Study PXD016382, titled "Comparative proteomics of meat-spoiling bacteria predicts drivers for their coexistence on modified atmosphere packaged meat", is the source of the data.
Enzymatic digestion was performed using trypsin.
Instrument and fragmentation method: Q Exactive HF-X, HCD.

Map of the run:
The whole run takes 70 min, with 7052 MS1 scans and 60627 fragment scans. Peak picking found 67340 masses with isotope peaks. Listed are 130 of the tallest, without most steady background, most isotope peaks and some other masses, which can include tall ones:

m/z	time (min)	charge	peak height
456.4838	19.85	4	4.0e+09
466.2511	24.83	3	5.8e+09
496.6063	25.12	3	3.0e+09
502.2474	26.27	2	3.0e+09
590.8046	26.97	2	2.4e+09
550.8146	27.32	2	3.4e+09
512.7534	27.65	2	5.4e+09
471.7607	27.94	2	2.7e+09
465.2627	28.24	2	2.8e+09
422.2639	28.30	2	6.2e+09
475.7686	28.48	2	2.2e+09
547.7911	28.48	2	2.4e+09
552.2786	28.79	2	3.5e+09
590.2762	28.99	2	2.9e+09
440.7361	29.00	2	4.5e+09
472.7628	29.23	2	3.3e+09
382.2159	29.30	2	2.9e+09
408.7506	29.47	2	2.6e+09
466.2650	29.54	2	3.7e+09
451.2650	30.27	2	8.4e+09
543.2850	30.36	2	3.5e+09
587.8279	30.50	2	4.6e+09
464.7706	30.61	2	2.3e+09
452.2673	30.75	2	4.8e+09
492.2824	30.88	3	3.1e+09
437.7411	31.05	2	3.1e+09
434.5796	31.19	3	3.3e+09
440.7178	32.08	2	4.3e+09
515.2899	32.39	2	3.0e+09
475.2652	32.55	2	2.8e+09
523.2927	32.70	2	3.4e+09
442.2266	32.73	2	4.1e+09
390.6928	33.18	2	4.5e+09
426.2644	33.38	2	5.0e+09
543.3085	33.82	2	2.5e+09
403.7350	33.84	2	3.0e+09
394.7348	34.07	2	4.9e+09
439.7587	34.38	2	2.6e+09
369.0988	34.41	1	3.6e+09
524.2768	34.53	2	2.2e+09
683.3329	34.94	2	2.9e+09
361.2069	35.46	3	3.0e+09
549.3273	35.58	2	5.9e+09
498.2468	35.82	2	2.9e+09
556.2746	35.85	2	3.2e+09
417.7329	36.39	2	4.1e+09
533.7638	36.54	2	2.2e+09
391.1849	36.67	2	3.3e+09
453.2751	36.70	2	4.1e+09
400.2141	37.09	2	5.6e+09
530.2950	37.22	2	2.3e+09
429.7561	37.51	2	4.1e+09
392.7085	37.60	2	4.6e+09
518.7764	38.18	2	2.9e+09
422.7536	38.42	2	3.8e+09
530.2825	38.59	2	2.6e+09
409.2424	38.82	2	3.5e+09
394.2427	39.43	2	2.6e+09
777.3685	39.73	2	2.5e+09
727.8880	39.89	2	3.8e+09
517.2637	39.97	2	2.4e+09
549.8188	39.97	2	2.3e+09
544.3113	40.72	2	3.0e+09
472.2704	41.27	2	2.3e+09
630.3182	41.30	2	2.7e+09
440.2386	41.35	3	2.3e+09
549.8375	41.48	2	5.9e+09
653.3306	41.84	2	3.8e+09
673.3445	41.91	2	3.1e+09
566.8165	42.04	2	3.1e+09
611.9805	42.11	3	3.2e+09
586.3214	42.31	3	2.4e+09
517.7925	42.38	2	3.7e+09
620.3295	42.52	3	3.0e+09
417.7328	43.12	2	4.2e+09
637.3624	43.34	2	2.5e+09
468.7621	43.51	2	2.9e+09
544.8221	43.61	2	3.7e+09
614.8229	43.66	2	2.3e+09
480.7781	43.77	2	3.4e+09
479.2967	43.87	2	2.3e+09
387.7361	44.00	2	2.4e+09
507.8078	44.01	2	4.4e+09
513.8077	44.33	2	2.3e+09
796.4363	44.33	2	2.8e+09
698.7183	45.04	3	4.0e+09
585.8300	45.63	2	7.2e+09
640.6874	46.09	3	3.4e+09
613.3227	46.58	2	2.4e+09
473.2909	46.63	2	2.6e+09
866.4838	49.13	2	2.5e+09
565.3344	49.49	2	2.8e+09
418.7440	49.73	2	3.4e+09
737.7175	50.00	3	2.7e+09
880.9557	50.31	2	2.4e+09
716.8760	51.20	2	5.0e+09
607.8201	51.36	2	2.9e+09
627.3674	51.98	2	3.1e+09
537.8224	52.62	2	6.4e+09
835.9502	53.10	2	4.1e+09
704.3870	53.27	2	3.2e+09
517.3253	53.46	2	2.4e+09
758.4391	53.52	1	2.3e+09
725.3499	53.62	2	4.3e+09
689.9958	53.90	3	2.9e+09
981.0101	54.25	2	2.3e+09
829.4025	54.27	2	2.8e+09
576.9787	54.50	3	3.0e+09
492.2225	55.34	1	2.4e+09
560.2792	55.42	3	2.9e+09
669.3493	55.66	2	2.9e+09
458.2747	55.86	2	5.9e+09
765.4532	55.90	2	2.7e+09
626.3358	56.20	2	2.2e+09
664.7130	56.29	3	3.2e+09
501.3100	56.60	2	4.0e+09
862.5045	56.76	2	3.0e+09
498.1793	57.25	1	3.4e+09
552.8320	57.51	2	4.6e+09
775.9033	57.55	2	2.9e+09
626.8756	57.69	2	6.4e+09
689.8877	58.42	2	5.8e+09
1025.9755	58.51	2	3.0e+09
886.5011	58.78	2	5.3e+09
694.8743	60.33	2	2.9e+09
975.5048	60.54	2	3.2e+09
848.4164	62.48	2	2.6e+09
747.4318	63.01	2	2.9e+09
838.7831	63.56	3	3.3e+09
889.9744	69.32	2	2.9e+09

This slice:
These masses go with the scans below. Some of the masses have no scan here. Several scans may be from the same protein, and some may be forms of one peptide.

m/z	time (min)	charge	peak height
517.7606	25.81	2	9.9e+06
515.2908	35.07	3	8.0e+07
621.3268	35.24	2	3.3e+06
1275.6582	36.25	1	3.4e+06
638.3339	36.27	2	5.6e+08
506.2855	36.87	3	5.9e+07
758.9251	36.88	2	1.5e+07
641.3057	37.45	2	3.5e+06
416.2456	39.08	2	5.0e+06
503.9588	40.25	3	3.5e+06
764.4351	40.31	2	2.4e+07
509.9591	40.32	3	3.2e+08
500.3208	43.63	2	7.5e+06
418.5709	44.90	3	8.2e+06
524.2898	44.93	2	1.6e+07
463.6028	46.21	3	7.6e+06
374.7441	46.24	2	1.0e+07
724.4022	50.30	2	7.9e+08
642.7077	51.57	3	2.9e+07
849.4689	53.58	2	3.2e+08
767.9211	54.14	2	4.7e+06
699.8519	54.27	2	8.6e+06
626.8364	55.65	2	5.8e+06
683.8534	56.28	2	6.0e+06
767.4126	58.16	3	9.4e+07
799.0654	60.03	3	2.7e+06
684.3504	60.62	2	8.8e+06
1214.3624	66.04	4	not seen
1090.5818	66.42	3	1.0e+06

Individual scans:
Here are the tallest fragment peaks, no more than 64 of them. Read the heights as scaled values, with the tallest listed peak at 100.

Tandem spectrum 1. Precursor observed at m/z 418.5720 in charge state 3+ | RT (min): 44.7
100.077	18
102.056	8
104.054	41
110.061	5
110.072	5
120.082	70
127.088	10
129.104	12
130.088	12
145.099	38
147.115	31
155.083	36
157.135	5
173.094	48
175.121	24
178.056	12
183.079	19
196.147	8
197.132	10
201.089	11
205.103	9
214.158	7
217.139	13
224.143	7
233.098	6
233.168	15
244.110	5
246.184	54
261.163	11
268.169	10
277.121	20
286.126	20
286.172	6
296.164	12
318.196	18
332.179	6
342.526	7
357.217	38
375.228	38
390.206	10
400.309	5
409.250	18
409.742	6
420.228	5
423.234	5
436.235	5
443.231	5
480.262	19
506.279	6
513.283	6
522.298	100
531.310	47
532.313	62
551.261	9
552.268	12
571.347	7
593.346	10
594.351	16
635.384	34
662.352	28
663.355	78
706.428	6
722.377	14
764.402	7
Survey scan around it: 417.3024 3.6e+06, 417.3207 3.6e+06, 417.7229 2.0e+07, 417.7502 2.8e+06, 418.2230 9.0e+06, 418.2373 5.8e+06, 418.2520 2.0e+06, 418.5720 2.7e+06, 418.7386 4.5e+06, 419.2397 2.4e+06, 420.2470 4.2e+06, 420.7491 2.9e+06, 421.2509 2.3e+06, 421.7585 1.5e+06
Peptide candidates: unknown

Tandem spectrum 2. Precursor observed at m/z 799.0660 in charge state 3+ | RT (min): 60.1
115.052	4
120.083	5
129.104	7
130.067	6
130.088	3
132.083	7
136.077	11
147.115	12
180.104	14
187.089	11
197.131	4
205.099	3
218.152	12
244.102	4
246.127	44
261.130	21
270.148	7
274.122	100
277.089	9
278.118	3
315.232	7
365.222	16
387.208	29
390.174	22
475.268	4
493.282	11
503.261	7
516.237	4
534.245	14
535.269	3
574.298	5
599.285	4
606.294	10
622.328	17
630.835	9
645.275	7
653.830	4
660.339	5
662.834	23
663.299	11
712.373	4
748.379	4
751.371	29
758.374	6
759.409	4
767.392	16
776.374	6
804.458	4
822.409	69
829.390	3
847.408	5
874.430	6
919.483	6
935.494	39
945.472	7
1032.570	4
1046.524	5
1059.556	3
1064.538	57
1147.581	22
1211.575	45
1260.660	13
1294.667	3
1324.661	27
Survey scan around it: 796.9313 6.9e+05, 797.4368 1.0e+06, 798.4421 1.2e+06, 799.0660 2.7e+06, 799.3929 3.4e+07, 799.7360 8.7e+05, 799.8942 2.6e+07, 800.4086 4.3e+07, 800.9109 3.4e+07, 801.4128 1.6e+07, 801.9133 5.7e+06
Peptide candidates:
- YNDQFNALKNELADVEENIR	90%
Protein: a variant or close relative of Plasmid recombination protein (KIJ07_04660, A0ABS7V3U8)
Fragment ions: 660.34 y5+ | 759.41 y6+ +V | 874.43 y7+ +D | 945.47 y8+ +A | 1059.56 y18++ | 278.12 b2+ +YN | 120.08 imm. F | 136.08 imm. Y
Probable second peptide in the scan: SWLM(+15.99)ELAEEQFAK, 2+, precursor 799.39. Ions: 147.12 y1+ | 218.15 y2+ | 274.12 b2+ | 365.22 y3+ | 387.21 b3+ | 493.28 y4+ | 534.25 b4+ | 622.33 y5+ | 751.37 y6+ | 776.37 b6+ | 822.41 y7+ | 847.41 b7+ | 935.49 y8+ | 1064.54 y9+ | 1211.58 y10+ | 1324.66 y11+

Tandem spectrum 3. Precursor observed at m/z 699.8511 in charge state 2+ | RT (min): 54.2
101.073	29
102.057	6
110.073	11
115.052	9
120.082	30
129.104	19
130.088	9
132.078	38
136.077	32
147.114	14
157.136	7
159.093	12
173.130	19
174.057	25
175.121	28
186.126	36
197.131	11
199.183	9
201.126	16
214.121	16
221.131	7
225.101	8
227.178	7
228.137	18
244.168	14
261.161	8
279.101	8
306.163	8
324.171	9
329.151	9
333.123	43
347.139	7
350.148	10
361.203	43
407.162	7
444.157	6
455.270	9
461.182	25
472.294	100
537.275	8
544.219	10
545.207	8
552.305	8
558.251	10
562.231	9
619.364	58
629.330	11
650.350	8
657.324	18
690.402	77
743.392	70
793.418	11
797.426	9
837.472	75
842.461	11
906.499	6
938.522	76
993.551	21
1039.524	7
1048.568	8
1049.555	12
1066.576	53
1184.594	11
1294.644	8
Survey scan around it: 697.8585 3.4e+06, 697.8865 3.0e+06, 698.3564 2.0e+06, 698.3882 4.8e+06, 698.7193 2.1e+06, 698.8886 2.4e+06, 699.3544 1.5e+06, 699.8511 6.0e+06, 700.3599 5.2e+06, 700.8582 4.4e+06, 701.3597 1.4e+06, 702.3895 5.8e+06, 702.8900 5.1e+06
Peptide candidates:
- NW(+31.99)QTFAFPTVR	90%
Protein: Glucokinase (KII88_01100, A0AB35FXH4)
Fragment ions: 175.12 y1+ +R | 472.29 y4+ +PTV | 619.36 y5+ +F | 690.40 y6+ +A | 837.47 y7+ +F | 938.52 y8+ +T | 1066.58 y9+ +Q | 333.12 b2+ +NW(+31.99) | 461.18 b3+ +Q | 562.23 b4+ +T | 455.27 y4-NH3+ | 1048.57 y9-H2O+ | 1049.56 y9-NH3+ | 444.16 b3-NH3+ | 544.22 b4-H2O+ | 545.21 b4-NH3+ | 173.13 internal TV-CO | 201.13 internal TV | 347.14 internal W(+31.99)Q | 101.07 imm. Q | 120.08 imm. F | 159.09 imm. W

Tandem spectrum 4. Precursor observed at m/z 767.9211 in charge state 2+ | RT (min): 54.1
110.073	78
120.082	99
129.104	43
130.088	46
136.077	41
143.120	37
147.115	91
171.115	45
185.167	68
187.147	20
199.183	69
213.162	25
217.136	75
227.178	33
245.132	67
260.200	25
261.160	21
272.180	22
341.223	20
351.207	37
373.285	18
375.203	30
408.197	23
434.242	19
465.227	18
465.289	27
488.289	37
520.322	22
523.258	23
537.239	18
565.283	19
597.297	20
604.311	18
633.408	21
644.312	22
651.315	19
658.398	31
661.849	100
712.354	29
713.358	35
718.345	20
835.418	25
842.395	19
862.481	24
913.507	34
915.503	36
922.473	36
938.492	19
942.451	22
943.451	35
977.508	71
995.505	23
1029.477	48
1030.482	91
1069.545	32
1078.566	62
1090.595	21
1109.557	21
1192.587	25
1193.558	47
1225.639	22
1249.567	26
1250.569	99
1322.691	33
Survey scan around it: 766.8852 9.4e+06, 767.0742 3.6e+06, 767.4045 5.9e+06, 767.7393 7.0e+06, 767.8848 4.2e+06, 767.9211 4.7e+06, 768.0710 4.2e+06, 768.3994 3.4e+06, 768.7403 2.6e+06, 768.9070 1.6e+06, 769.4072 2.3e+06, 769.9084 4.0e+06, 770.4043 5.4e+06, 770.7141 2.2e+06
Peptide candidates:
- VLPFYEQGILNNK	90%
Protein: a variant or close relative of Plasmid recombination protein (KIJ07_04660, A0ABS7V3U8)
Fragment ions: 147.12 y1+ +K | 261.16 y2+ +N | 375.20 y3+ +N | 488.29 y4+ +L | 658.40 y6+ +GI | 915.50 y8+ +EQ | 1078.57 y9+ +Y | 1225.64 y10+ +F | 1322.69 y11+ +P | 661.85 y11++ | 213.16 b2+ +VL | 129.10 y1-H2O+ | 130.09 y1-NH3+ | 604.31 y10-H2O++ | 185.17 a2+ | 341.22 internal ILN | 408.20 internal PFY | 537.24 internal PFYE | 120.08 imm. F | 136.08 imm. Y
Probable second peptide in the scan: IITHPNFNGNTLDNDIM(+15.99)LIK, 3+, precursor 767.07. Ions: 227.18 b2+ | 260.20 y2+ | 373.29 y3+ | 465.29 b4+ | 520.32 y4+ | 633.41 y5+ | 862.48 y7+ | 977.51 y8+ | 1090.60 y9+

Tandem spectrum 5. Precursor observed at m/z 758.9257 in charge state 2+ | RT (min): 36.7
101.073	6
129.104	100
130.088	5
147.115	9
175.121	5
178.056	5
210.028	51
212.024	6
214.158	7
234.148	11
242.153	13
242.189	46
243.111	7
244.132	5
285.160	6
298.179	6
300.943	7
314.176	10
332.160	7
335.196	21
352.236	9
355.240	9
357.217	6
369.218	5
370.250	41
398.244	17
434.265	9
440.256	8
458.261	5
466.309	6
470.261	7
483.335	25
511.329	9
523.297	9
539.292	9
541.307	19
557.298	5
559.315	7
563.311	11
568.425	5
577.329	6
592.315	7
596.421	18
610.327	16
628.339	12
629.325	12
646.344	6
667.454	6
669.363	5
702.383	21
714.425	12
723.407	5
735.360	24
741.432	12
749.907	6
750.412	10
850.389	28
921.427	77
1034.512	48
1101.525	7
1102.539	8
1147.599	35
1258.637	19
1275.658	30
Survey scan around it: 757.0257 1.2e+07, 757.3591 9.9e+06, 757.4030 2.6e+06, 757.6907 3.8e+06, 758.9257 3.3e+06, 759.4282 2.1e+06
Peptide candidates:
- LKQLIADGDEVTSK	99%
Protein: Glucokinase (KII88_01100, A0AB35FXH4)
Fragment ions: 147.12 y1+ +K | 234.15 y2+ +S | 335.20 y3+ +T | 434.27 y4+ +V | 563.31 y5+ +E | 735.36 y7+ +GD | 850.39 y8+ +D | 921.43 y9+ +A | 1034.51 y10+ +I | 1147.60 y11+ +L | 1275.66 y12+ +Q | 702.38 y13++ +K | 242.19 b2+ +LK | 370.25 b3+ +Q | 483.34 b4+ +L | 596.42 b5+ +I | 667.45 b6+ +A | 129.10 y1-H2O+ | 130.09 y1-NH3+ | 1258.64 y12-NH3+ | 629.33 y12-H2O++ | 352.24 b3-H2O+ | 466.31 b4-NH3+ | 568.43 a5+ | 750.41 precursor-NH3++ | 214.16 internal QL-CO | 242.15 internal QL | 355.24 internal QLI | 101.07 imm. Q

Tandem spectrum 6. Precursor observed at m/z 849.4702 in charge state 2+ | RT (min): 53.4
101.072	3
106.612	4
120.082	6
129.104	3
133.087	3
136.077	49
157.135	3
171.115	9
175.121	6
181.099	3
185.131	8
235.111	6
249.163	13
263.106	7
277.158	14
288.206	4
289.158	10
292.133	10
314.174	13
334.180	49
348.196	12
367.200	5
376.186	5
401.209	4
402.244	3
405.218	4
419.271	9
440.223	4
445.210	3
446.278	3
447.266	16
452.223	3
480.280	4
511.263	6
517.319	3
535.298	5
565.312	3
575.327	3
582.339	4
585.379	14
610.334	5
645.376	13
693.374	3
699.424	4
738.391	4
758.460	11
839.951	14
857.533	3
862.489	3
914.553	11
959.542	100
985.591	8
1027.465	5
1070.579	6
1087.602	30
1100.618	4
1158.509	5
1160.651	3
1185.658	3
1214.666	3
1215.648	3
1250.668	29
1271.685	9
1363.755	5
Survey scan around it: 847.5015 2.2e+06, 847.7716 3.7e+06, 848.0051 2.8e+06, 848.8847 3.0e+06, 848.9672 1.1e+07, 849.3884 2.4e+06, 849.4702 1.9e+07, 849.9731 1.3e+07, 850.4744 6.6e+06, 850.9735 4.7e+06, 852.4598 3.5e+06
Peptide candidates:
- LAELGNDAGVIGAASLAR	99%
Protein: Glucokinase (KII88_01100, A0AB35FXH4)
Fragment ions: 175.12 y1+ +R | 446.28 y4+ +SLA | 517.32 y5+ +A | 645.38 y7+ +GA | 758.46 y8+ +I | 857.53 y9+ +V | 914.55 y10+ +G | 985.59 y11+ +A | 1100.62 y12+ +D | 1214.67 y13+ +N | 1271.69 y14+ +G | 185.13 b2+ +LA | 314.17 b3+ +E | 157.14 a2+
Probable second peptide in the scan: VAYLYQPYNPSILR, 2+, precursor 848.96. Ions: 171.12 b2+ | 288.21 y2+ | 334.18 b3+ | 447.27 b4+ | 585.38 y5+ | 610.33 b5+ | 699.42 y6+ | 738.39 b6+ | 862.49 y7+ | 959.54 y8+ | 1087.60 y9+ | 1250.67 y10+ | 1363.76 y11+

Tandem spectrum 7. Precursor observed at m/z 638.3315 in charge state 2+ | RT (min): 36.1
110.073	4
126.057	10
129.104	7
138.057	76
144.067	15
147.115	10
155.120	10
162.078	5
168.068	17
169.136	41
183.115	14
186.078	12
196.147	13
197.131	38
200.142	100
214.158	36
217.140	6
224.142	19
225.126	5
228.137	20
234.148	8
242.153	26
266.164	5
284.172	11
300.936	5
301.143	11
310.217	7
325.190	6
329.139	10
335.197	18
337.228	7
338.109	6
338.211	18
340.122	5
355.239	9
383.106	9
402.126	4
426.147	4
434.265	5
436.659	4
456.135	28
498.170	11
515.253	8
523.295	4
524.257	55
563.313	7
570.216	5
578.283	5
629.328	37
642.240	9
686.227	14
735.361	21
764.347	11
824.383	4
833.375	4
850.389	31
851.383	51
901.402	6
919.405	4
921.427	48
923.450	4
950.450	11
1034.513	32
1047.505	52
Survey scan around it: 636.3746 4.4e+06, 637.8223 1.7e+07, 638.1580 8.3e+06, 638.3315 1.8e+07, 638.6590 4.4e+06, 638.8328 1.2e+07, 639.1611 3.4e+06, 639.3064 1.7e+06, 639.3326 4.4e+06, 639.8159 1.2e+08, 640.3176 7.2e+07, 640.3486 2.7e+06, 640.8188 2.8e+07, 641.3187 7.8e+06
Relative to scan 5, this peptide measures about 241.19 Da lighter. The peaks in common include scan 5's y2+, y3+, y4+, y5+, y7+, y8+, y9+ and y10+. Shifted by that mass: scan 5's b4+ to 242.15 (b2+ here), b5+ to 355.24 (b3+ here).
Peptide candidates:
- QLIADGDEVTSK	99%
Protein: Glucokinase (KII88_01100, A0AB35FXH4)
Fragment ions: 147.12 y1+ +K | 234.15 y2+ +S | 335.20 y3+ +T | 434.27 y4+ +V | 563.31 y5+ +E | 735.36 y7+ +GD | 850.39 y8+ +D | 921.43 y9+ +A | 1034.51 y10+ +I | 242.15 b2+ +QL | 355.24 b3+ +I | 129.10 y1-H2O+ | 224.14 b2-H2O+ | 225.13 b2-NH3+ | 337.23 b3-H2O+ | 338.21 b3-NH3+ | 523.30 b5-H2O+ | 824.38 b8-H2O+ | 923.45 b9-H2O+ | 214.16 a2+ | 629.33 precursor-H2O++
Probable second peptide in the scan: NLPVSGEYMHK, 2+, precursor 637.82. Ions: 228.14 b2+ | 325.19 b3+ | 578.28 y4+ | 764.35 y6+ | 851.38 y7+ | 950.45 y8+ | 1047.51 y9+

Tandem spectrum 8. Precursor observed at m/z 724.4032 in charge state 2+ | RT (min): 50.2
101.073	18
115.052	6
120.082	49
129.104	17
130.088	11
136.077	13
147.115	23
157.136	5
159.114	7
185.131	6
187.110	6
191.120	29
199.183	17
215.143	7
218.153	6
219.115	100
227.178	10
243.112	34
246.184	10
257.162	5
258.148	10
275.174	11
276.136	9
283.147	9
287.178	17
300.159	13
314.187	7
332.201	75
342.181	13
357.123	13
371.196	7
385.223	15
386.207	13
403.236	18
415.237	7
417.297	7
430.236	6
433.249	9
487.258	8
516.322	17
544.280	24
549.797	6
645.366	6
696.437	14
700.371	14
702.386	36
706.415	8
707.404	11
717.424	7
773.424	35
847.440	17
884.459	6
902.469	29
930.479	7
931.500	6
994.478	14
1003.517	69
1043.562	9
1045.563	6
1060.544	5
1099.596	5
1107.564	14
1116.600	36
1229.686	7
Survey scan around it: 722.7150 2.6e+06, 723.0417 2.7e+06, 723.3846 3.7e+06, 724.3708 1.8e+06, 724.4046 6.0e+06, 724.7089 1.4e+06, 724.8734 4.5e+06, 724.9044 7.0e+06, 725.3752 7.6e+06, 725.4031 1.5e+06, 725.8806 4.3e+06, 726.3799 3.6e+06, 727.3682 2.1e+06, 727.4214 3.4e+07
Peptide candidates:
- FAILTEAGEIQQK	99%
Protein: Glucokinase (KII88_01100, A0AB35FXH4)
Fragment ions: 147.12 y1+ +K | 275.17 y2+ +Q | 403.24 y3+ +Q | 516.32 y4+ +I | 645.37 y5+ +E | 702.39 y6+ +G | 773.42 y7+ +A | 902.47 y8+ +E | 1003.52 y9+ +T | 1116.60 y10+ +L | 1229.69 y11+ +I | 219.12 b2+ +FA | 332.20 b3+ +I | 1045.56 b10+ | 129.10 y1-H2O+ | 130.09 y1-NH3+ | 257.16 y2-H2O+ | 258.15 y2-NH3+ | 385.22 y3-H2O+ | 386.21 y3-NH3+ | 884.46 y8-H2O+ | 549.80 y10-H2O++ | 314.19 b3-H2O+ | 191.12 a2+ | 157.14 internal AI-CO | 185.13 internal AI | 199.18 internal IL-CO | 215.14 internal LT | 227.18 internal IL | 300.16 internal GEI | 371.20 internal EIQ | 101.07 imm. Q | 120.08 imm. F
Probable second peptide in the scan: GGQVLM(+15.99)FGVGGPDAK, 2+, precursor 724.87. Ions: 115.05 b2+ | 218.15 y2+ | 243.11 b3+ | 342.18 b4+ | 430.24 y4+ | 487.26 y5+ | 544.28 y6+ | 700.37 y8+ | 847.44 y9+ | 994.48 y10+ | 1107.56 y11+

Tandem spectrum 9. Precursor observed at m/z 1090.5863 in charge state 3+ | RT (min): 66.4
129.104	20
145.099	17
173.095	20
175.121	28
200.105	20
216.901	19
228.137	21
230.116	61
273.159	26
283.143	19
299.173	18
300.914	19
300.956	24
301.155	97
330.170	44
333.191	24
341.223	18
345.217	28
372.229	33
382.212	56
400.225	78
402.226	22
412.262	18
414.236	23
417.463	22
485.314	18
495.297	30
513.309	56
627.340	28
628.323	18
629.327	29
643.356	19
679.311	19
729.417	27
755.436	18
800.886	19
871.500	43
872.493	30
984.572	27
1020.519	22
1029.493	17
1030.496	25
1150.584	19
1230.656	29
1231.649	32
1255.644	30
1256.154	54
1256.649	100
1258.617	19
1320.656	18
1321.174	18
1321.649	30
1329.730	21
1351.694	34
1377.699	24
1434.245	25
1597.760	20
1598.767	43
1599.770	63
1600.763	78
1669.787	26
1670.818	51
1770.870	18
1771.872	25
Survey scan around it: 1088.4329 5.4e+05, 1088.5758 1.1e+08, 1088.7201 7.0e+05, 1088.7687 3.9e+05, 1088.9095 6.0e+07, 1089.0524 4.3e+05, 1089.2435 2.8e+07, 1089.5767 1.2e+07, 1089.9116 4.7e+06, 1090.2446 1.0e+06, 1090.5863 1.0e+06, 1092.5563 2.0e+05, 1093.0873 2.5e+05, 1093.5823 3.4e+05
Peptide candidates: unassigned

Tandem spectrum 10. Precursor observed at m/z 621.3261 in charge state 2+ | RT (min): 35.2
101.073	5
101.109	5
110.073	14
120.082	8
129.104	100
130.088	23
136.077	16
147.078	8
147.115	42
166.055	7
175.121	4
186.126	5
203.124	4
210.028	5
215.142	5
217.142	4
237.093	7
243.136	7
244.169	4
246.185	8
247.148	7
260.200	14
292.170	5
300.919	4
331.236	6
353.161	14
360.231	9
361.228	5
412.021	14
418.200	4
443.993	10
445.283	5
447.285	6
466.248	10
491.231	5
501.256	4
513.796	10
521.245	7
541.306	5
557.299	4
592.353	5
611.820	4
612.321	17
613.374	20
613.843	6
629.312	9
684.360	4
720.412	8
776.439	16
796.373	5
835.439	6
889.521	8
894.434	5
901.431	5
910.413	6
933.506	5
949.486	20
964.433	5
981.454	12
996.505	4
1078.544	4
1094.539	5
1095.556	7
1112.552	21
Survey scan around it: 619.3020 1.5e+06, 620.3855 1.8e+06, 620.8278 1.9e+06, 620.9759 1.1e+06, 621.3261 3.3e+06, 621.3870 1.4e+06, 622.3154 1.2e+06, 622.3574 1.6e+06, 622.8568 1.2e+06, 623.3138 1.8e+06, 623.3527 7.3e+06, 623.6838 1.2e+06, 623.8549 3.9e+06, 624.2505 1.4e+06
Peptide candidates:
- KYNDQFNALK at M+1	99%
Protein: Plasmid recombination protein (KIJ07_04660, A0ABS7V3U8)
Fragment ions: 147.12 y1+ +K | 260.20 y2+ +L | 331.24 y3+ +A | 445.28 y4+ +N | 592.35 y5+ +F | 720.41 y6+ +Q | 835.44 y7+ +D | 949.49 y8+ +N | 1112.55 y9+ +Y | 292.17 b2+ +KY | 521.25 b4+ +ND | 796.37 b6+ +QF | 910.41 b7+ +N | 981.45 b8+ +A | 491.23 b8++ | 1094.54 b9+ +L | 129.10 y1-H2O+ | 130.09 y1-NH3+ | 964.43 b8-NH3+ | 101.11 a1+ | 611.82 precursor-H2O++ | 101.07 imm. Q | 120.08 imm. F | 136.08 imm. Y | 612.32 precursor-H2O++ 13C

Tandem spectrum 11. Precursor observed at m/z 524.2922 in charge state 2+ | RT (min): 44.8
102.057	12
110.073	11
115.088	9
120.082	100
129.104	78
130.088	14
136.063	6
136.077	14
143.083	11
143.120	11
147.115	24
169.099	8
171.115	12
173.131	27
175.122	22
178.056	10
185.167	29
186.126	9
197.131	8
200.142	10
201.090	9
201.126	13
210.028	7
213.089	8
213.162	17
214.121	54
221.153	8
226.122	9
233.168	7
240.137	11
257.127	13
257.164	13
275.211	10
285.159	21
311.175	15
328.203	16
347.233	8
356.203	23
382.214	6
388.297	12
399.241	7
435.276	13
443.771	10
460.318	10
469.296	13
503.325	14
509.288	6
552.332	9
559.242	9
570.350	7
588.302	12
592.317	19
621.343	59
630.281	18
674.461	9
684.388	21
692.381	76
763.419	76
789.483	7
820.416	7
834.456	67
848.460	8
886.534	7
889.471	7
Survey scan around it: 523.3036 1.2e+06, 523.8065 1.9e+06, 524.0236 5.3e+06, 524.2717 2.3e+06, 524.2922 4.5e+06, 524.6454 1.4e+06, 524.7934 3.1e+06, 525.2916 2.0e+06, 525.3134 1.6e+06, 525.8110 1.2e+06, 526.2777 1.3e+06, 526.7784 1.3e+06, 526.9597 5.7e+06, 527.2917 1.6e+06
Peptide candidates:
- GGVAAAGEFLR	99%
Protein: Glucokinase (KII88_01100, A0AB35FXH4)
Fragment ions: 175.12 y1+ +R | 435.28 y3+ +FL | 621.34 y5+ +GE | 311.18 y5++ | 692.38 y6+ +A | 763.42 y7+ +A | 382.21 y7++ | 834.46 y8+ +A | 214.12 b3+ +GGV | 285.16 b4+ +A | 186.13 a3+ | 257.16 a4+ | 115.09 internal AA-CO | 143.08 internal AA | 143.12 internal VA-CO | 171.12 internal VA | 102.06 imm. E | 120.08 imm. F

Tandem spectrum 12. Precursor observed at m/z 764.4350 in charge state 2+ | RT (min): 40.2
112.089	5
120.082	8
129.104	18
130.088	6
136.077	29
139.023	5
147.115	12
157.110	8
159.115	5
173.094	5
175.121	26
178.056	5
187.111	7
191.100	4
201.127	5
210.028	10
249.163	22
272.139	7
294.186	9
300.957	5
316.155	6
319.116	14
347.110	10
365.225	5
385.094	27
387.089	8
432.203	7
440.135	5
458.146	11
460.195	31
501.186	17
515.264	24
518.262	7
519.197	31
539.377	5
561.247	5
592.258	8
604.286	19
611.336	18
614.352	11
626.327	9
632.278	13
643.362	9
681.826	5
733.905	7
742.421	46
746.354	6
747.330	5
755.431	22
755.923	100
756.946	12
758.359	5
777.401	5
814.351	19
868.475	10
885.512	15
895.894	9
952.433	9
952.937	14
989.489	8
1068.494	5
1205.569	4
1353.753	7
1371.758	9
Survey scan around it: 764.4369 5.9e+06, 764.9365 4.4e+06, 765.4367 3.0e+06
Peptide candidates:
- RVIGIGMGTPGTVNR	90%
Protein: Glucokinase (KII88_01100, A0AB35FXH4)
Fragment ions: 175.12 y1+ +R | 643.36 y6+ | 989.49 y10+ | 1371.76 y14+ | 539.38 b5+ | 885.51 b9+ | 1353.75 b14+ | 157.11 y1-H2O+ | 272.14 y2-NH3+ | 626.33 y6-NH3+ | 868.48 b9-NH3+ | 755.43 precursor-H2O++ | 755.92 precursor-NH3++ | 112.09 imm. R-NH3

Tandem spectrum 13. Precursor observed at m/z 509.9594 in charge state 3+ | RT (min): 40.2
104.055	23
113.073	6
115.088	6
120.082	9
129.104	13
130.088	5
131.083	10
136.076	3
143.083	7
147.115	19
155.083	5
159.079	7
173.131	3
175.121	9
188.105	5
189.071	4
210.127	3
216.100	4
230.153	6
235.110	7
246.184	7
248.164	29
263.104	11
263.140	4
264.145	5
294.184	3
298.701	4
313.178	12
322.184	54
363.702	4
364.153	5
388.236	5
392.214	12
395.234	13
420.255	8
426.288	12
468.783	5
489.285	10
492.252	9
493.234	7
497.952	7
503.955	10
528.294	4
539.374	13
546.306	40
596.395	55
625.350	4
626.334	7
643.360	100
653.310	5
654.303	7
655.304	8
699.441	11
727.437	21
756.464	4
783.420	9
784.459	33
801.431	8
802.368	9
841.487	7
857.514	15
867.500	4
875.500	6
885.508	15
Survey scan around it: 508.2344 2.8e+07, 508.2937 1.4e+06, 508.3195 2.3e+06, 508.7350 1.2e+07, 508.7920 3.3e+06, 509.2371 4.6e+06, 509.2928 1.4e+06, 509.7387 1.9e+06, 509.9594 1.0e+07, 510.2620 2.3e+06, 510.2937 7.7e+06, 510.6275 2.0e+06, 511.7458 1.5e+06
Same neutral mass as scan 12, at another charge and at about the same time. The peaks in common include that scan's b5+, b9+, y1+ and y6+.
Peptide candidates:
- RVIGIGMGTPGTVNR	99%
Protein: Glucokinase (KII88_01100, A0AB35FXH4)
Fragment ions: 175.12 y1+ +R | 388.24 y3+ +VN | 489.29 y4+ +T | 546.31 y5+ +G | 643.36 y6+ +P | 322.18 y6++ | 801.43 y8+ +GT | 426.29 b4+ | 539.37 b5+ +I | 596.40 b6+ +G | 298.70 b6++ | 727.44 b7+ +M | 784.46 b8+ +G | 885.51 b9+ +T | 528.29 y5-H2O+ | 625.35 y6-H2O+ | 626.33 y6-NH3+ | 313.18 y6-H2O++ | 363.70 y7-H2O++ | 783.42 y8-H2O+ | 392.21 y8-H2O++ | 120.08 b2-NH3++ | 867.50 b9-H2O+ | 699.44 a7+ | 756.46 a8+ | 857.51 a9+ | 503.96 precursor-H2O+++ | 131.08 internal GT-CO | 155.08 internal PG | 159.08 internal GT | 189.07 internal GM | 104.06 imm. M

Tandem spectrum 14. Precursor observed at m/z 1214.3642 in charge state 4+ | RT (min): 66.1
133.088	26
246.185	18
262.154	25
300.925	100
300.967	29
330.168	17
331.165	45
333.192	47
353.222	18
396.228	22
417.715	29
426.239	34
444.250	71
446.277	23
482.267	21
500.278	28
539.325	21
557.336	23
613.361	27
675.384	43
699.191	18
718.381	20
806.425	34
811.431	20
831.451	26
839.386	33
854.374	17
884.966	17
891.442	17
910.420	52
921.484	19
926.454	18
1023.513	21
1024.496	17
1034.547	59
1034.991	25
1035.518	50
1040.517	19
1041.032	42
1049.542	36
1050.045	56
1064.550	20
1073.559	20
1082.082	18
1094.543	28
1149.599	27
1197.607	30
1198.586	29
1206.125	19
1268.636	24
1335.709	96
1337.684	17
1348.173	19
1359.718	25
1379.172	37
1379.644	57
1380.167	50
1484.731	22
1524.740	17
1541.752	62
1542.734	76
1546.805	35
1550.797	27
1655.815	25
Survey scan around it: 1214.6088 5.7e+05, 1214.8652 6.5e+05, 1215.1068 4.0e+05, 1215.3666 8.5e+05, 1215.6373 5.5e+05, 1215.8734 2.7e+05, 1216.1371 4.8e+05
Peptide candidates: not identified

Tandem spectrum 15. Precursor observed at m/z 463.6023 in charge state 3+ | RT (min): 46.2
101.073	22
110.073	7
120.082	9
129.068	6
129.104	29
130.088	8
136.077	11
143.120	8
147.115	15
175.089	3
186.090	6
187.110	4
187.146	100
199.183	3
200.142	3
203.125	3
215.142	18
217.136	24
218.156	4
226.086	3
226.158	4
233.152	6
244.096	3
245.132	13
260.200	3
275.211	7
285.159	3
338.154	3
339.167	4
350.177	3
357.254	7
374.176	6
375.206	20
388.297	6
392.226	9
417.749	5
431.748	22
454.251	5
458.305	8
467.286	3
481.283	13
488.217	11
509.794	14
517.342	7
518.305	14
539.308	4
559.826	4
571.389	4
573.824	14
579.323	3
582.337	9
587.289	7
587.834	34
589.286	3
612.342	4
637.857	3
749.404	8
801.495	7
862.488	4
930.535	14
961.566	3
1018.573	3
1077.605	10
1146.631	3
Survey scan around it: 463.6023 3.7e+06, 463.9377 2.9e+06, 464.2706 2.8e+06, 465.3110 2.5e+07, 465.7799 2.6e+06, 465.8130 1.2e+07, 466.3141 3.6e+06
Peptide candidates:
- TLPFENVAEIKK	99%
Protein: Plasmid recombination protein (KIJ07_04660, A0ABS7V3U8)
Fragment ions: 147.12 y1+ +K | 275.21 y2+ +K | 388.30 y3+ +I | 517.34 y4+ +E | 801.50 y7+ +NVA | 930.54 y8+ +E | 1077.61 y9+ +F | 539.31 y9++ | 587.83 y10++ +P | 392.23 y10+++ | 215.14 b2+ +TL | 129.10 y1-H2O+ | 130.09 y1-NH3+ | 579.32 y10-NH3++ | 187.15 a2+ | 285.16 internal NVA | 374.18 internal PFE | 488.22 internal PFEN | 587.29 internal PFENV | 120.08 imm. F

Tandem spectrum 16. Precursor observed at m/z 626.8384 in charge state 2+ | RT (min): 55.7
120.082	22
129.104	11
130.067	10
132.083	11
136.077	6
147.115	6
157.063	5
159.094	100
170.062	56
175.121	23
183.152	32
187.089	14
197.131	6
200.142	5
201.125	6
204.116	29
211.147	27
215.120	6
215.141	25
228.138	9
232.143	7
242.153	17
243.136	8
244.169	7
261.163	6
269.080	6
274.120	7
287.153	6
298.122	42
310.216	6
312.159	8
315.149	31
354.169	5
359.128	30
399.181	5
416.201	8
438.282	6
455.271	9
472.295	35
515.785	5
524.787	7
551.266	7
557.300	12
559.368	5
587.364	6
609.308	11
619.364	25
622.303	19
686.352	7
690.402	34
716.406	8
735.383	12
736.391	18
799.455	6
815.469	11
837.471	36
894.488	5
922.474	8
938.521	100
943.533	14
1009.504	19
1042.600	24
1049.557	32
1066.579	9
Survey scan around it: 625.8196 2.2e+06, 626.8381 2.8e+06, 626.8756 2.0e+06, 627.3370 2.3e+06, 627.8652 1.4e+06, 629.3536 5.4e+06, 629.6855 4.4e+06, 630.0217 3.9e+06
Against scan 3, this peptide measures about 146.03 Da lighter. Shared peaks include that scan's y1+, y4+, y5+, y6+, y7+, y8+ and y9+. Moved by the same mass: that scan's b3+ to 315.15 (b2+ here), b4+ to 416.20 (b3+ here).
Peptide candidates:
- WQTFAFPTVR	99%
Protein: Glucokinase (KII88_01100, A0AB35FXH4)
Fragment ions: 175.12 y1+ +R | 472.30 y4+ +PTV | 619.36 y5+ +F | 690.40 y6+ +A | 837.47 y7+ +F | 938.52 y8+ +T | 1066.58 y9+ +Q | 315.15 b2+ +WQ | 416.20 b3+ +T | 455.27 y4-NH3+ | 1049.56 y9-NH3+ | 524.79 y9-H2O++ | 298.12 b2-NH3+ | 287.15 a2+ | 201.13 internal TV | 120.08 imm. F | 159.09 imm. W

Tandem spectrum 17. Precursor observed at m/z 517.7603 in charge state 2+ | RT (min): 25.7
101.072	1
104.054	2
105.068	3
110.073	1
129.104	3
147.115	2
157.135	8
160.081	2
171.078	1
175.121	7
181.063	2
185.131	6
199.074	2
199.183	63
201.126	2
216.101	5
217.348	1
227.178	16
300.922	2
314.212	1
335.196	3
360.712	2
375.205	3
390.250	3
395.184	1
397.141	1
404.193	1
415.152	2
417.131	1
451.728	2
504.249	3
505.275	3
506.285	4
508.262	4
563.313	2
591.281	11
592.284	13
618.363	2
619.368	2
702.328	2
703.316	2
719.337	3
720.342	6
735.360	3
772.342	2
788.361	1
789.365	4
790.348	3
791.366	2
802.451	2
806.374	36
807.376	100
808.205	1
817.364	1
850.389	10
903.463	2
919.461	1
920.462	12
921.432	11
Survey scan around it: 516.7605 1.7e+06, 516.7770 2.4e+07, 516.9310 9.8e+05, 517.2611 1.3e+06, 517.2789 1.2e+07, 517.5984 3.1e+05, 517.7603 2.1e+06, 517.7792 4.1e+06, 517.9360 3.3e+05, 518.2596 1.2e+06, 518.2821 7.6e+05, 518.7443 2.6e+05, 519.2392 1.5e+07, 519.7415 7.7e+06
Against scan 7, the neutral mass is about 241.14 Da lighter. Shared peaks include scan 7's y1+, y3+, y5+, y7+, y8+ and y9+.
Peptide candidates:
- IADGDEVTSK	85%
Protein: Glucokinase (KII88_01100, A0AB35FXH4)
Fragment ions: 147.12 y1+ +K | 335.20 y3+ +TS | 563.31 y5+ +EV | 735.36 y7+ +GD | 850.39 y8+ +D | 921.43 y9+ +A | 185.13 b2+ +IA | 129.10 y1-H2O+ | 157.14 a2+

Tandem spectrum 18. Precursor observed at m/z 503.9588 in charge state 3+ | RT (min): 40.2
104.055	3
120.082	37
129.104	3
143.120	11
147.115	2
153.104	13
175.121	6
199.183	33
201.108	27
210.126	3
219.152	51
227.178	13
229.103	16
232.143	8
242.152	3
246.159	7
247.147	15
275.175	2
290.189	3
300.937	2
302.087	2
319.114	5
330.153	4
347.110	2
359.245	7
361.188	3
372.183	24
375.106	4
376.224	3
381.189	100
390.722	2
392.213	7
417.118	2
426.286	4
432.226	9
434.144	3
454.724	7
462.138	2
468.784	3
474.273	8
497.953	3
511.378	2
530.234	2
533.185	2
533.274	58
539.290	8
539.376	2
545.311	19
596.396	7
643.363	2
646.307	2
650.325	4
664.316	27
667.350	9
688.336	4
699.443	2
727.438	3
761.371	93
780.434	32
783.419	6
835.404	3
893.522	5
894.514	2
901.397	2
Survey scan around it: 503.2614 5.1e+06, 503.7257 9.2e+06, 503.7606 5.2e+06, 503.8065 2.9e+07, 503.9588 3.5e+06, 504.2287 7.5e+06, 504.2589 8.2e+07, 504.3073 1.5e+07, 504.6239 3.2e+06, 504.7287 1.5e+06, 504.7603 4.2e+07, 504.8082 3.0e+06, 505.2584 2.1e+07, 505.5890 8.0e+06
Peptide candidates: unassigned

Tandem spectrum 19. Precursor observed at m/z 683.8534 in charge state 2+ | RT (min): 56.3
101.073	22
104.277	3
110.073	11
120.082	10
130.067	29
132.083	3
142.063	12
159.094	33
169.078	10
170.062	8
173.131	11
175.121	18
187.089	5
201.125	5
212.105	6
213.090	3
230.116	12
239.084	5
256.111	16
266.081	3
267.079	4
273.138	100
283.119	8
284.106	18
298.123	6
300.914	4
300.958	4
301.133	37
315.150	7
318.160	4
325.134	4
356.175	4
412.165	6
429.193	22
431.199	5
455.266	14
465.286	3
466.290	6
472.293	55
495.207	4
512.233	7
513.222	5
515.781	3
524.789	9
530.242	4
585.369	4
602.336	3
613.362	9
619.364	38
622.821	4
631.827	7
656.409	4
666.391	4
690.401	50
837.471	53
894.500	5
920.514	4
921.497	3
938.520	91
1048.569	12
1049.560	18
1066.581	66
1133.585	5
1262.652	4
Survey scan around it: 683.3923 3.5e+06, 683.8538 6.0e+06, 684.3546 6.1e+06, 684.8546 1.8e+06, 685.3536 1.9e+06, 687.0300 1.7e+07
Compared with scan 3, the neutral mass is about 32.00 Da lighter. Recurring here: scan 3's y1+, y4+, y5+, y6+, y7+, y8+ and y9+. Moved by the same mass: that scan's b2+ to 301.13, b3+ to 429.19, b4+ to 530.24.
Peptide candidates:
- NWQTFAFPTVR	90%
Protein: Glucokinase (KII88_01100, A0AB35FXH4)
Fragment ions: 175.12 y1+ +R | 472.29 y4+ +PTV | 619.36 y5+ +F | 690.40 y6+ +A | 837.47 y7+ +F | 938.52 y8+ +T | 1066.58 y9+ +Q | 301.13 b2+ +NW | 429.19 b3+ +Q | 530.24 b4+ +T | 455.27 y4-NH3+ | 602.34 y5-NH3+ | 920.51 y8-H2O+ | 921.50 y8-NH3+ | 1048.57 y9-H2O+ | 1049.56 y9-NH3+ | 524.79 y9-H2O++ | 283.12 b2-H2O+ | 284.11 b2-NH3+ | 412.17 b3-NH3+ | 512.23 b4-H2O+ | 273.14 a2+ | 173.13 internal TV-CO | 201.13 internal TV | 212.11 internal QT-H2O | 230.12 internal QT | 315.15 internal WQ | 101.07 imm. Q | 120.08 imm. F | 159.09 imm. W

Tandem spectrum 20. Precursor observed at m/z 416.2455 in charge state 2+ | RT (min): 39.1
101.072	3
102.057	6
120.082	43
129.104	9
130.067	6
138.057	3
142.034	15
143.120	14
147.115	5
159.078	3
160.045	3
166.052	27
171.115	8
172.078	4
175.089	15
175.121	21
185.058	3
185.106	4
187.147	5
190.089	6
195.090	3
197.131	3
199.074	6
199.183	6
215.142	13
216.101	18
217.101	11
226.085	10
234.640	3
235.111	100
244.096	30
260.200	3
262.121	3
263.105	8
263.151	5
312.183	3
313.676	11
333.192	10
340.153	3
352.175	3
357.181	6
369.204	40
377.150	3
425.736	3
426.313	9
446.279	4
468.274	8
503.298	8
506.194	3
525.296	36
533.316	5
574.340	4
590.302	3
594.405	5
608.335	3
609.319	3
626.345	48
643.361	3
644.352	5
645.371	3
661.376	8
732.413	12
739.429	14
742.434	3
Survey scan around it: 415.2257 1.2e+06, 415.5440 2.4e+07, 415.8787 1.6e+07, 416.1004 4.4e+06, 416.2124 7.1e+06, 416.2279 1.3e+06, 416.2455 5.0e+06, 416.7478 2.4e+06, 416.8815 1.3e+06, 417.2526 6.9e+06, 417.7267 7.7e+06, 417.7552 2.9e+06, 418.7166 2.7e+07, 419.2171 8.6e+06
Peptide candidates:
- VAQSWLK	90%
Protein: Plasmid recombination protein (KIJ07_04660, A0ABS7V3U8)
Fragment ions: 147.12 y1+ +K | 260.20 y2+ +L | 446.28 y3+ +W | 533.32 y4+ +S | 661.38 y5+ +Q | 732.41 y6+ +A | 171.12 b2+ +VA | 129.10 y1-H2O+ | 643.36 y5-H2O+ | 644.35 y5-NH3+ | 143.12 a2+ | 101.07 imm. Q
Probable second peptide in the scan: DFNEITGVGHR, 3+, precursor 415.54. Ions: 175.12 y1+ | 263.11 b2+ | 312.18 y2+ | 369.20 y3+ | 377.15 b3+ | 468.27 y4+ | 506.19 b4+ | 525.30 y5+ | 626.35 y6+ | 739.43 y7+

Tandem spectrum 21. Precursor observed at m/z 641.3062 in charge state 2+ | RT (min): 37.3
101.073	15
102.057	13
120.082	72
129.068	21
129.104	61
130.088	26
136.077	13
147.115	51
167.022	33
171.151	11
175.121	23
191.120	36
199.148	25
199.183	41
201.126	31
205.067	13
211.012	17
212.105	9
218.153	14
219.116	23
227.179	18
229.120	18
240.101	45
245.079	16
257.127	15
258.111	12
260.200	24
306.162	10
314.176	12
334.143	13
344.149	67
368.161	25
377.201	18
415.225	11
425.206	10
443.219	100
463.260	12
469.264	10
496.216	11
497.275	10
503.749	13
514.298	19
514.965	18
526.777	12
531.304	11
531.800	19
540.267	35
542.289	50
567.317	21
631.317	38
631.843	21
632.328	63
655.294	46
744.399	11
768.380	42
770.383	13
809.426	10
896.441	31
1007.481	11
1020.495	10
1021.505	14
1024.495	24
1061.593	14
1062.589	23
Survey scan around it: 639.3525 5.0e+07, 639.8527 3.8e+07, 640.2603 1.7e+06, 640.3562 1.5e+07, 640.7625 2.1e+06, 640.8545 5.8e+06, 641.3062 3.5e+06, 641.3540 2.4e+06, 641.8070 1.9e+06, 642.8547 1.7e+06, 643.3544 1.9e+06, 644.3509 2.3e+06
Peptide candidates:
- EQQQLDYAMR	99%
Protein: Plasmid recombination protein (KIJ07_04660, A0ABS7V3U8)
Fragment ions: 175.12 y1+ +R | 306.16 y2+ +M | 377.20 y3+ +A | 540.27 y4+ +Y | 655.29 y5+ +D | 768.38 y6+ +L | 896.44 y7+ +Q | 1024.50 y8+ +Q | 258.11 b2+ +EQ | 1007.48 y8-NH3+ | 503.75 y8-H2O++ | 240.10 b2-H2O+ | 368.16 b3-H2O+ | 496.22 b4-H2O+ | 102.06 a1+ | 101.07 imm. Q | 136.08 imm. Y

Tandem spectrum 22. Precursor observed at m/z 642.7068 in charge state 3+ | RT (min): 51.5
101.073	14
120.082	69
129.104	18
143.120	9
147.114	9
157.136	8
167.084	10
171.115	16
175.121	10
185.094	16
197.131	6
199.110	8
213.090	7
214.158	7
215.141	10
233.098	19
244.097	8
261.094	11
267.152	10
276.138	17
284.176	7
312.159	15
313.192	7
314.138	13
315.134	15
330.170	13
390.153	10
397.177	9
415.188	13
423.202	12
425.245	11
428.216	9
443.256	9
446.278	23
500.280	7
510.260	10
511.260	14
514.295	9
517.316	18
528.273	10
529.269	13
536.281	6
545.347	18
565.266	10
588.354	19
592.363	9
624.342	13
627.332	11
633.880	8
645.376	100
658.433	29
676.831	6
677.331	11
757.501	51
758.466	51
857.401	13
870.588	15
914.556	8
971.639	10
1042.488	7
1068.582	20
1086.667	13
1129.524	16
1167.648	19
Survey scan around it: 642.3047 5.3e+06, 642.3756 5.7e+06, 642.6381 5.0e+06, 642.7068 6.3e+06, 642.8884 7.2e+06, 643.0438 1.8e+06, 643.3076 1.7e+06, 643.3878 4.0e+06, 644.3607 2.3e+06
Peptide candidates:
- VKLAELGNDAGVIGAASLAR at M+1	90%
Protein: Glucokinase (KII88_01100, A0AB35FXH4)
Fragment ions: 175.12 y1+ +R | 446.28 y4+ +SLA | 517.32 y5+ +A | 588.35 y6+ +A | 645.38 y7+ +G | 758.47 y8+ +I | 914.56 y10+ +GV | 1068.58 b11+ | 1167.65 b12+ +V | 244.10 internal DAG | 313.19 internal IGAA

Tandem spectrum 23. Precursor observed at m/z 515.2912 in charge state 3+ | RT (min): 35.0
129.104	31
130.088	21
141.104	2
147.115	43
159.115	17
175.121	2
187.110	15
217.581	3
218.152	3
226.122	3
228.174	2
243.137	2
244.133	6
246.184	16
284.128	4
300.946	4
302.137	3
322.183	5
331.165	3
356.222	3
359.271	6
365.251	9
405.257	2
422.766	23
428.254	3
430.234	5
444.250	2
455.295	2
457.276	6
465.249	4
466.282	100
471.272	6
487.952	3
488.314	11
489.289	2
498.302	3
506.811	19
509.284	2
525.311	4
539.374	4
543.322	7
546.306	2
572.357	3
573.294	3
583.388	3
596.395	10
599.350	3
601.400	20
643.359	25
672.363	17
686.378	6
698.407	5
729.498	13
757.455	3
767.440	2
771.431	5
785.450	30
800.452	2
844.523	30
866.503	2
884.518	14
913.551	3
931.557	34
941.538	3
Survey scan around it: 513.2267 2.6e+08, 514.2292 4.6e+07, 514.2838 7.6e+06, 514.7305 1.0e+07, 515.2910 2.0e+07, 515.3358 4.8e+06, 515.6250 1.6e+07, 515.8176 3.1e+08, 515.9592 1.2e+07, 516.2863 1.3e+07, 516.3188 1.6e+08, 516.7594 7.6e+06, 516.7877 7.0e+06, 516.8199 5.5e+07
Relative to scan 13, the neutral mass is about 16.00 Da heavier. Shared peaks include scan 13's b5+, b6+, y1+, y4+, y5+, y6+ and y6++. Shifted by that mass: that scan's b8+ to 800.45.
Peptide candidates:
- RVIGIGM(+15.99)GTPGTVNR	90%
Protein: Glucokinase (KII88_01100, A0AB35FXH4)
Fragment ions: 175.12 y1+ +R | 489.29 y4+ +TVN | 546.31 y5+ +G | 643.36 y6+ +P | 322.18 y6++ | 539.37 b5+ | 596.40 b6+ +G | 800.45 b8+ +M(+15.99)G | 471.27 y4-H2O+ | 509.28 precursor-H2O+++
Probable second peptide in the scan: VSDKIEIVK, 2+, precursor 515.82. Ions: 147.12 y1+ | 187.11 b2+ | 246.18 y2+ | 302.14 b3+ | 359.27 y3+ | 430.23 b4+ | 488.31 y4+ | 543.32 b5+ | 601.40 y5+ | 672.36 b6+ | 729.50 y6+ | 785.45 b7+ | 844.52 y7+ | 884.52 b8+ | 931.56 y8+

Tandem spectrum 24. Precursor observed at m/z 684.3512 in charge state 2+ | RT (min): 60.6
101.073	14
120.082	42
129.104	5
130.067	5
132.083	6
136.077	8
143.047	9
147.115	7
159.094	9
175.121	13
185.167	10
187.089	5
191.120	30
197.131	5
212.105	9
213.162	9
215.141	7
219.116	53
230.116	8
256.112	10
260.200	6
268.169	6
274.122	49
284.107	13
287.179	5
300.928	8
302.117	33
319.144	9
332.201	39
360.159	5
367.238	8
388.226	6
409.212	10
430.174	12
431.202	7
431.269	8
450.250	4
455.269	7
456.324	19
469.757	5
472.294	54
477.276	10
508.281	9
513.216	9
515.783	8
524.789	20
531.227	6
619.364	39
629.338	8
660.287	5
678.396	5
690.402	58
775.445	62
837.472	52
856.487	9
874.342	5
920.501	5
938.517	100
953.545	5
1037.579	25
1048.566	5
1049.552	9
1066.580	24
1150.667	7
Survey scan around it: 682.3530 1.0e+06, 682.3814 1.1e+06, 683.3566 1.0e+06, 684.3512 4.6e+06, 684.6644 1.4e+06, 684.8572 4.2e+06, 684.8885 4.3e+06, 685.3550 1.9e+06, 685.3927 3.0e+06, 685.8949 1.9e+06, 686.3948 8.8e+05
Against scan 19, this peptide measures about 1.00 Da heavier. Shared peaks include scan 19's y1+, y4+, y5+, y6+, y7+, y8+ and y9+. Shifted by that mass: that scan's b4+ to 531.23.
Peptide candidates:
- N(+0.98)WQTFAFPTVR	99%
Protein: Glucokinase (KII88_01100, A0AB35FXH4)
Fragment ions: 175.12 y1+ +R | 472.29 y4+ +PTV | 619.36 y5+ +F | 690.40 y6+ +A | 837.47 y7+ +F | 938.52 y8+ +T | 1066.58 y9+ +Q | 302.12 b2+ +N(+0.98)W | 430.17 b3+ +Q | 531.23 b4+ +T | 455.27 y4-NH3+ | 1048.57 y9-H2O+ | 1049.55 y9-NH3+ | 524.79 y9-H2O++ | 284.11 b2-H2O+ | 513.22 b4-H2O+ | 660.29 b5-H2O+ | 274.12 a2+ | 191.12 internal FA-CO | 212.11 internal QT-H2O | 219.12 internal FA | 230.12 internal QT | 101.07 imm. Q | 120.08 imm. F | 159.09 imm. W

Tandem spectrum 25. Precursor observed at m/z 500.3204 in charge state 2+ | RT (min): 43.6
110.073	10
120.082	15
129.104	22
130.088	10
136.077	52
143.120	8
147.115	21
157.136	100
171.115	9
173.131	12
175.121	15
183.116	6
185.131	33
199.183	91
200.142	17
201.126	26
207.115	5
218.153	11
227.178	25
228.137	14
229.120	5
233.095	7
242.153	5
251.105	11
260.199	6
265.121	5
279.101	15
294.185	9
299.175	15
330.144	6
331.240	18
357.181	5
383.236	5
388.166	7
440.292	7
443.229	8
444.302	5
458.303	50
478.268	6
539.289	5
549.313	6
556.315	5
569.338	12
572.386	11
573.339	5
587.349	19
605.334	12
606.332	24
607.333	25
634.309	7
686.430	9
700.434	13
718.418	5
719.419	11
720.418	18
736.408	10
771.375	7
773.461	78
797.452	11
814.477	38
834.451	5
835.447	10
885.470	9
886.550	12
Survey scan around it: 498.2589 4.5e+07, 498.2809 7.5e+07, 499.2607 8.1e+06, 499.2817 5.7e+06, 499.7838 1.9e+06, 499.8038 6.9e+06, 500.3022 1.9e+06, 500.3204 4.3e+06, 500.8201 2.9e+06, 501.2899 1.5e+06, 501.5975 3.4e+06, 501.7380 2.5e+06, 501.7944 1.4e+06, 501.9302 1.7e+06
Peptide candidates:
- LLEQKQIK	50%
- LIQSNAIIK	5%
The evidence is split between these peptides.
Fragment ions, assuming the first: 147.12 y1+ +K | 260.20 y2+ +I | 773.46 y6+ | 886.55 y7+ +L | 227.18 b2+ +LL | 129.10 y1-H2O+ | 130.09 y1-NH3+ | 199.18 a2+
Probable second peptide in the scan: ALNIEPTIK, 2+, precursor 499.80. Ions: 185.13 b2+ | 299.18 b3+ | 458.30 y4+ | 587.35 y5+ | 700.43 y6+ | 814.48 y7+

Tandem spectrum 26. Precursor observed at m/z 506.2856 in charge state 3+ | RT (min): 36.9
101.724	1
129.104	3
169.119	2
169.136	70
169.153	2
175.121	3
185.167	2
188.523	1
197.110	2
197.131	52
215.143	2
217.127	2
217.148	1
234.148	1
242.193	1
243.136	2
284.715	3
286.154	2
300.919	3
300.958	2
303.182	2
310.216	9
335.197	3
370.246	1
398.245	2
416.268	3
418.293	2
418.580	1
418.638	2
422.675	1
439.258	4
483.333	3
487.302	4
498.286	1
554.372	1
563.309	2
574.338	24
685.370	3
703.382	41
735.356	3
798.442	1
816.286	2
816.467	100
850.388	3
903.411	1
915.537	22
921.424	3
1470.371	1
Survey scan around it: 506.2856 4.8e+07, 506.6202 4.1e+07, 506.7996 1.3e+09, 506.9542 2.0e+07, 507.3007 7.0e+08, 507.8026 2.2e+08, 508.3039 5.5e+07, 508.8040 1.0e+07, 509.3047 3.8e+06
The same neutral mass as scan 5, in a different charge state and at about the same time. The peaks in common include scan 5's b3+, b4+, y2+, y3+, y5+, y7+, y8+ and y9+.
Peptide candidates:
- LKQLIADGDEVTSK	90%
Protein: Glucokinase (KII88_01100, A0AB35FXH4)
Fragment ions: 234.15 y2+ +SK | 335.20 y3+ +T | 563.31 y5+ +EV | 735.36 y7+ +GD | 850.39 y8+ +D | 921.42 y9+ +A | 242.19 b2+ +LK | 370.25 b3+ +Q | 483.33 b4+ +L | 129.10 y1-H2O+ | 903.41 y9-H2O+
Probable second peptide in the scan: PVIESAIQR, 2+, precursor 506.80. Ions: 175.12 y1+ | 197.13 b2+ | 303.18 y2+ | 310.22 b3+ | 416.27 y3+ | 439.26 b4+ | 487.30 y4+ | 574.34 y5+ | 703.38 y6+ | 816.47 y7+ | 915.54 y8+

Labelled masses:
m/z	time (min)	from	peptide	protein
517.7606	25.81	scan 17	IADGDEVTSK	Glucokinase (A0AB35FXH4)
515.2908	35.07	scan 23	RVIGIGM(+15.99)GTPGTVNR	Glucokinase (A0AB35FXH4)
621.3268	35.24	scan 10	KYNDQFNALK at M+1	Plasmid recombination protein (A0ABS7V3U8)
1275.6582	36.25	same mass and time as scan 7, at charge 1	QLIADGDEVTSK	Glucokinase (A0AB35FXH4)
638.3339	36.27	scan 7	QLIADGDEVTSK	Glucokinase (A0AB35FXH4)
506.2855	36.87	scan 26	LKQLIADGDEVTSK	Glucokinase (A0AB35FXH4)
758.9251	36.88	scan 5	LKQLIADGDEVTSK	Glucokinase (A0AB35FXH4)
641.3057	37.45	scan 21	EQQQLDYAMR	Plasmid recombination protein (A0ABS7V3U8)
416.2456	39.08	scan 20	VAQSWLK	Plasmid recombination protein (A0ABS7V3U8)
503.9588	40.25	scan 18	unlabelled	-
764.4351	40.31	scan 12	RVIGIGMGTPGTVNR	Glucokinase (A0AB35FXH4)
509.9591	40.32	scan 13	RVIGIGMGTPGTVNR	Glucokinase (A0AB35FXH4)
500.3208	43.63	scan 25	LLEQKQIK (uncertain)	-
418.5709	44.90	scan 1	unlabelled	-
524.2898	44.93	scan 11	GGVAAAGEFLR	Glucokinase (A0AB35FXH4)
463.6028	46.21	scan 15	TLPFENVAEIKK	Plasmid recombination protein (A0ABS7V3U8)
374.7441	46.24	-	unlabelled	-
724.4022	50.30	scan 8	FAILTEAGEIQQK	Glucokinase (A0AB35FXH4)
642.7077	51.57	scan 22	VKLAELGNDAGVIGAASLAR at M+1	Glucokinase (A0AB35FXH4)
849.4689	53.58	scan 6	LAELGNDAGVIGAASLAR	Glucokinase (A0AB35FXH4)
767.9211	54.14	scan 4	VLPFYEQGILNNK	a variant or close relative of Plasmid recombination protein (A0ABS7V3U8)
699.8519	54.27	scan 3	NW(+31.99)QTFAFPTVR	Glucokinase (A0AB35FXH4)
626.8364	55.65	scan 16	WQTFAFPTVR	Glucokinase (A0AB35FXH4)
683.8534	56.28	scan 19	NWQTFAFPTVR	Glucokinase (A0AB35FXH4)
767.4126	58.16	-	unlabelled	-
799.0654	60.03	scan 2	YNDQFNALKNELADVEENIR	a variant or close relative of Plasmid recombination protein (A0ABS7V3U8)
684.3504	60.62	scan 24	N(+0.98)WQTFAFPTVR	Glucokinase (A0AB35FXH4)
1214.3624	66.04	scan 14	unlabelled	-
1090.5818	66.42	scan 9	unlabelled	-

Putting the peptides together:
- Scans 2, 4, 10, 15, 20 and 21: 6 peptides of Plasmid recombination protein (KIJ07_04660, A0ABS7V3U8) or of its close relatives.
- Scans 3, 5, 6, 7, 8, 11, 12, 13, 16, 17, 19, 22, 23, 24 and 26: 10 peptides of Glucokinase (KII88_01100, A0AB35FXH4). These scans cover residues 18-30, 65-79, 211-224, 268-278, 284-294 and 299-318 of its 322 residues.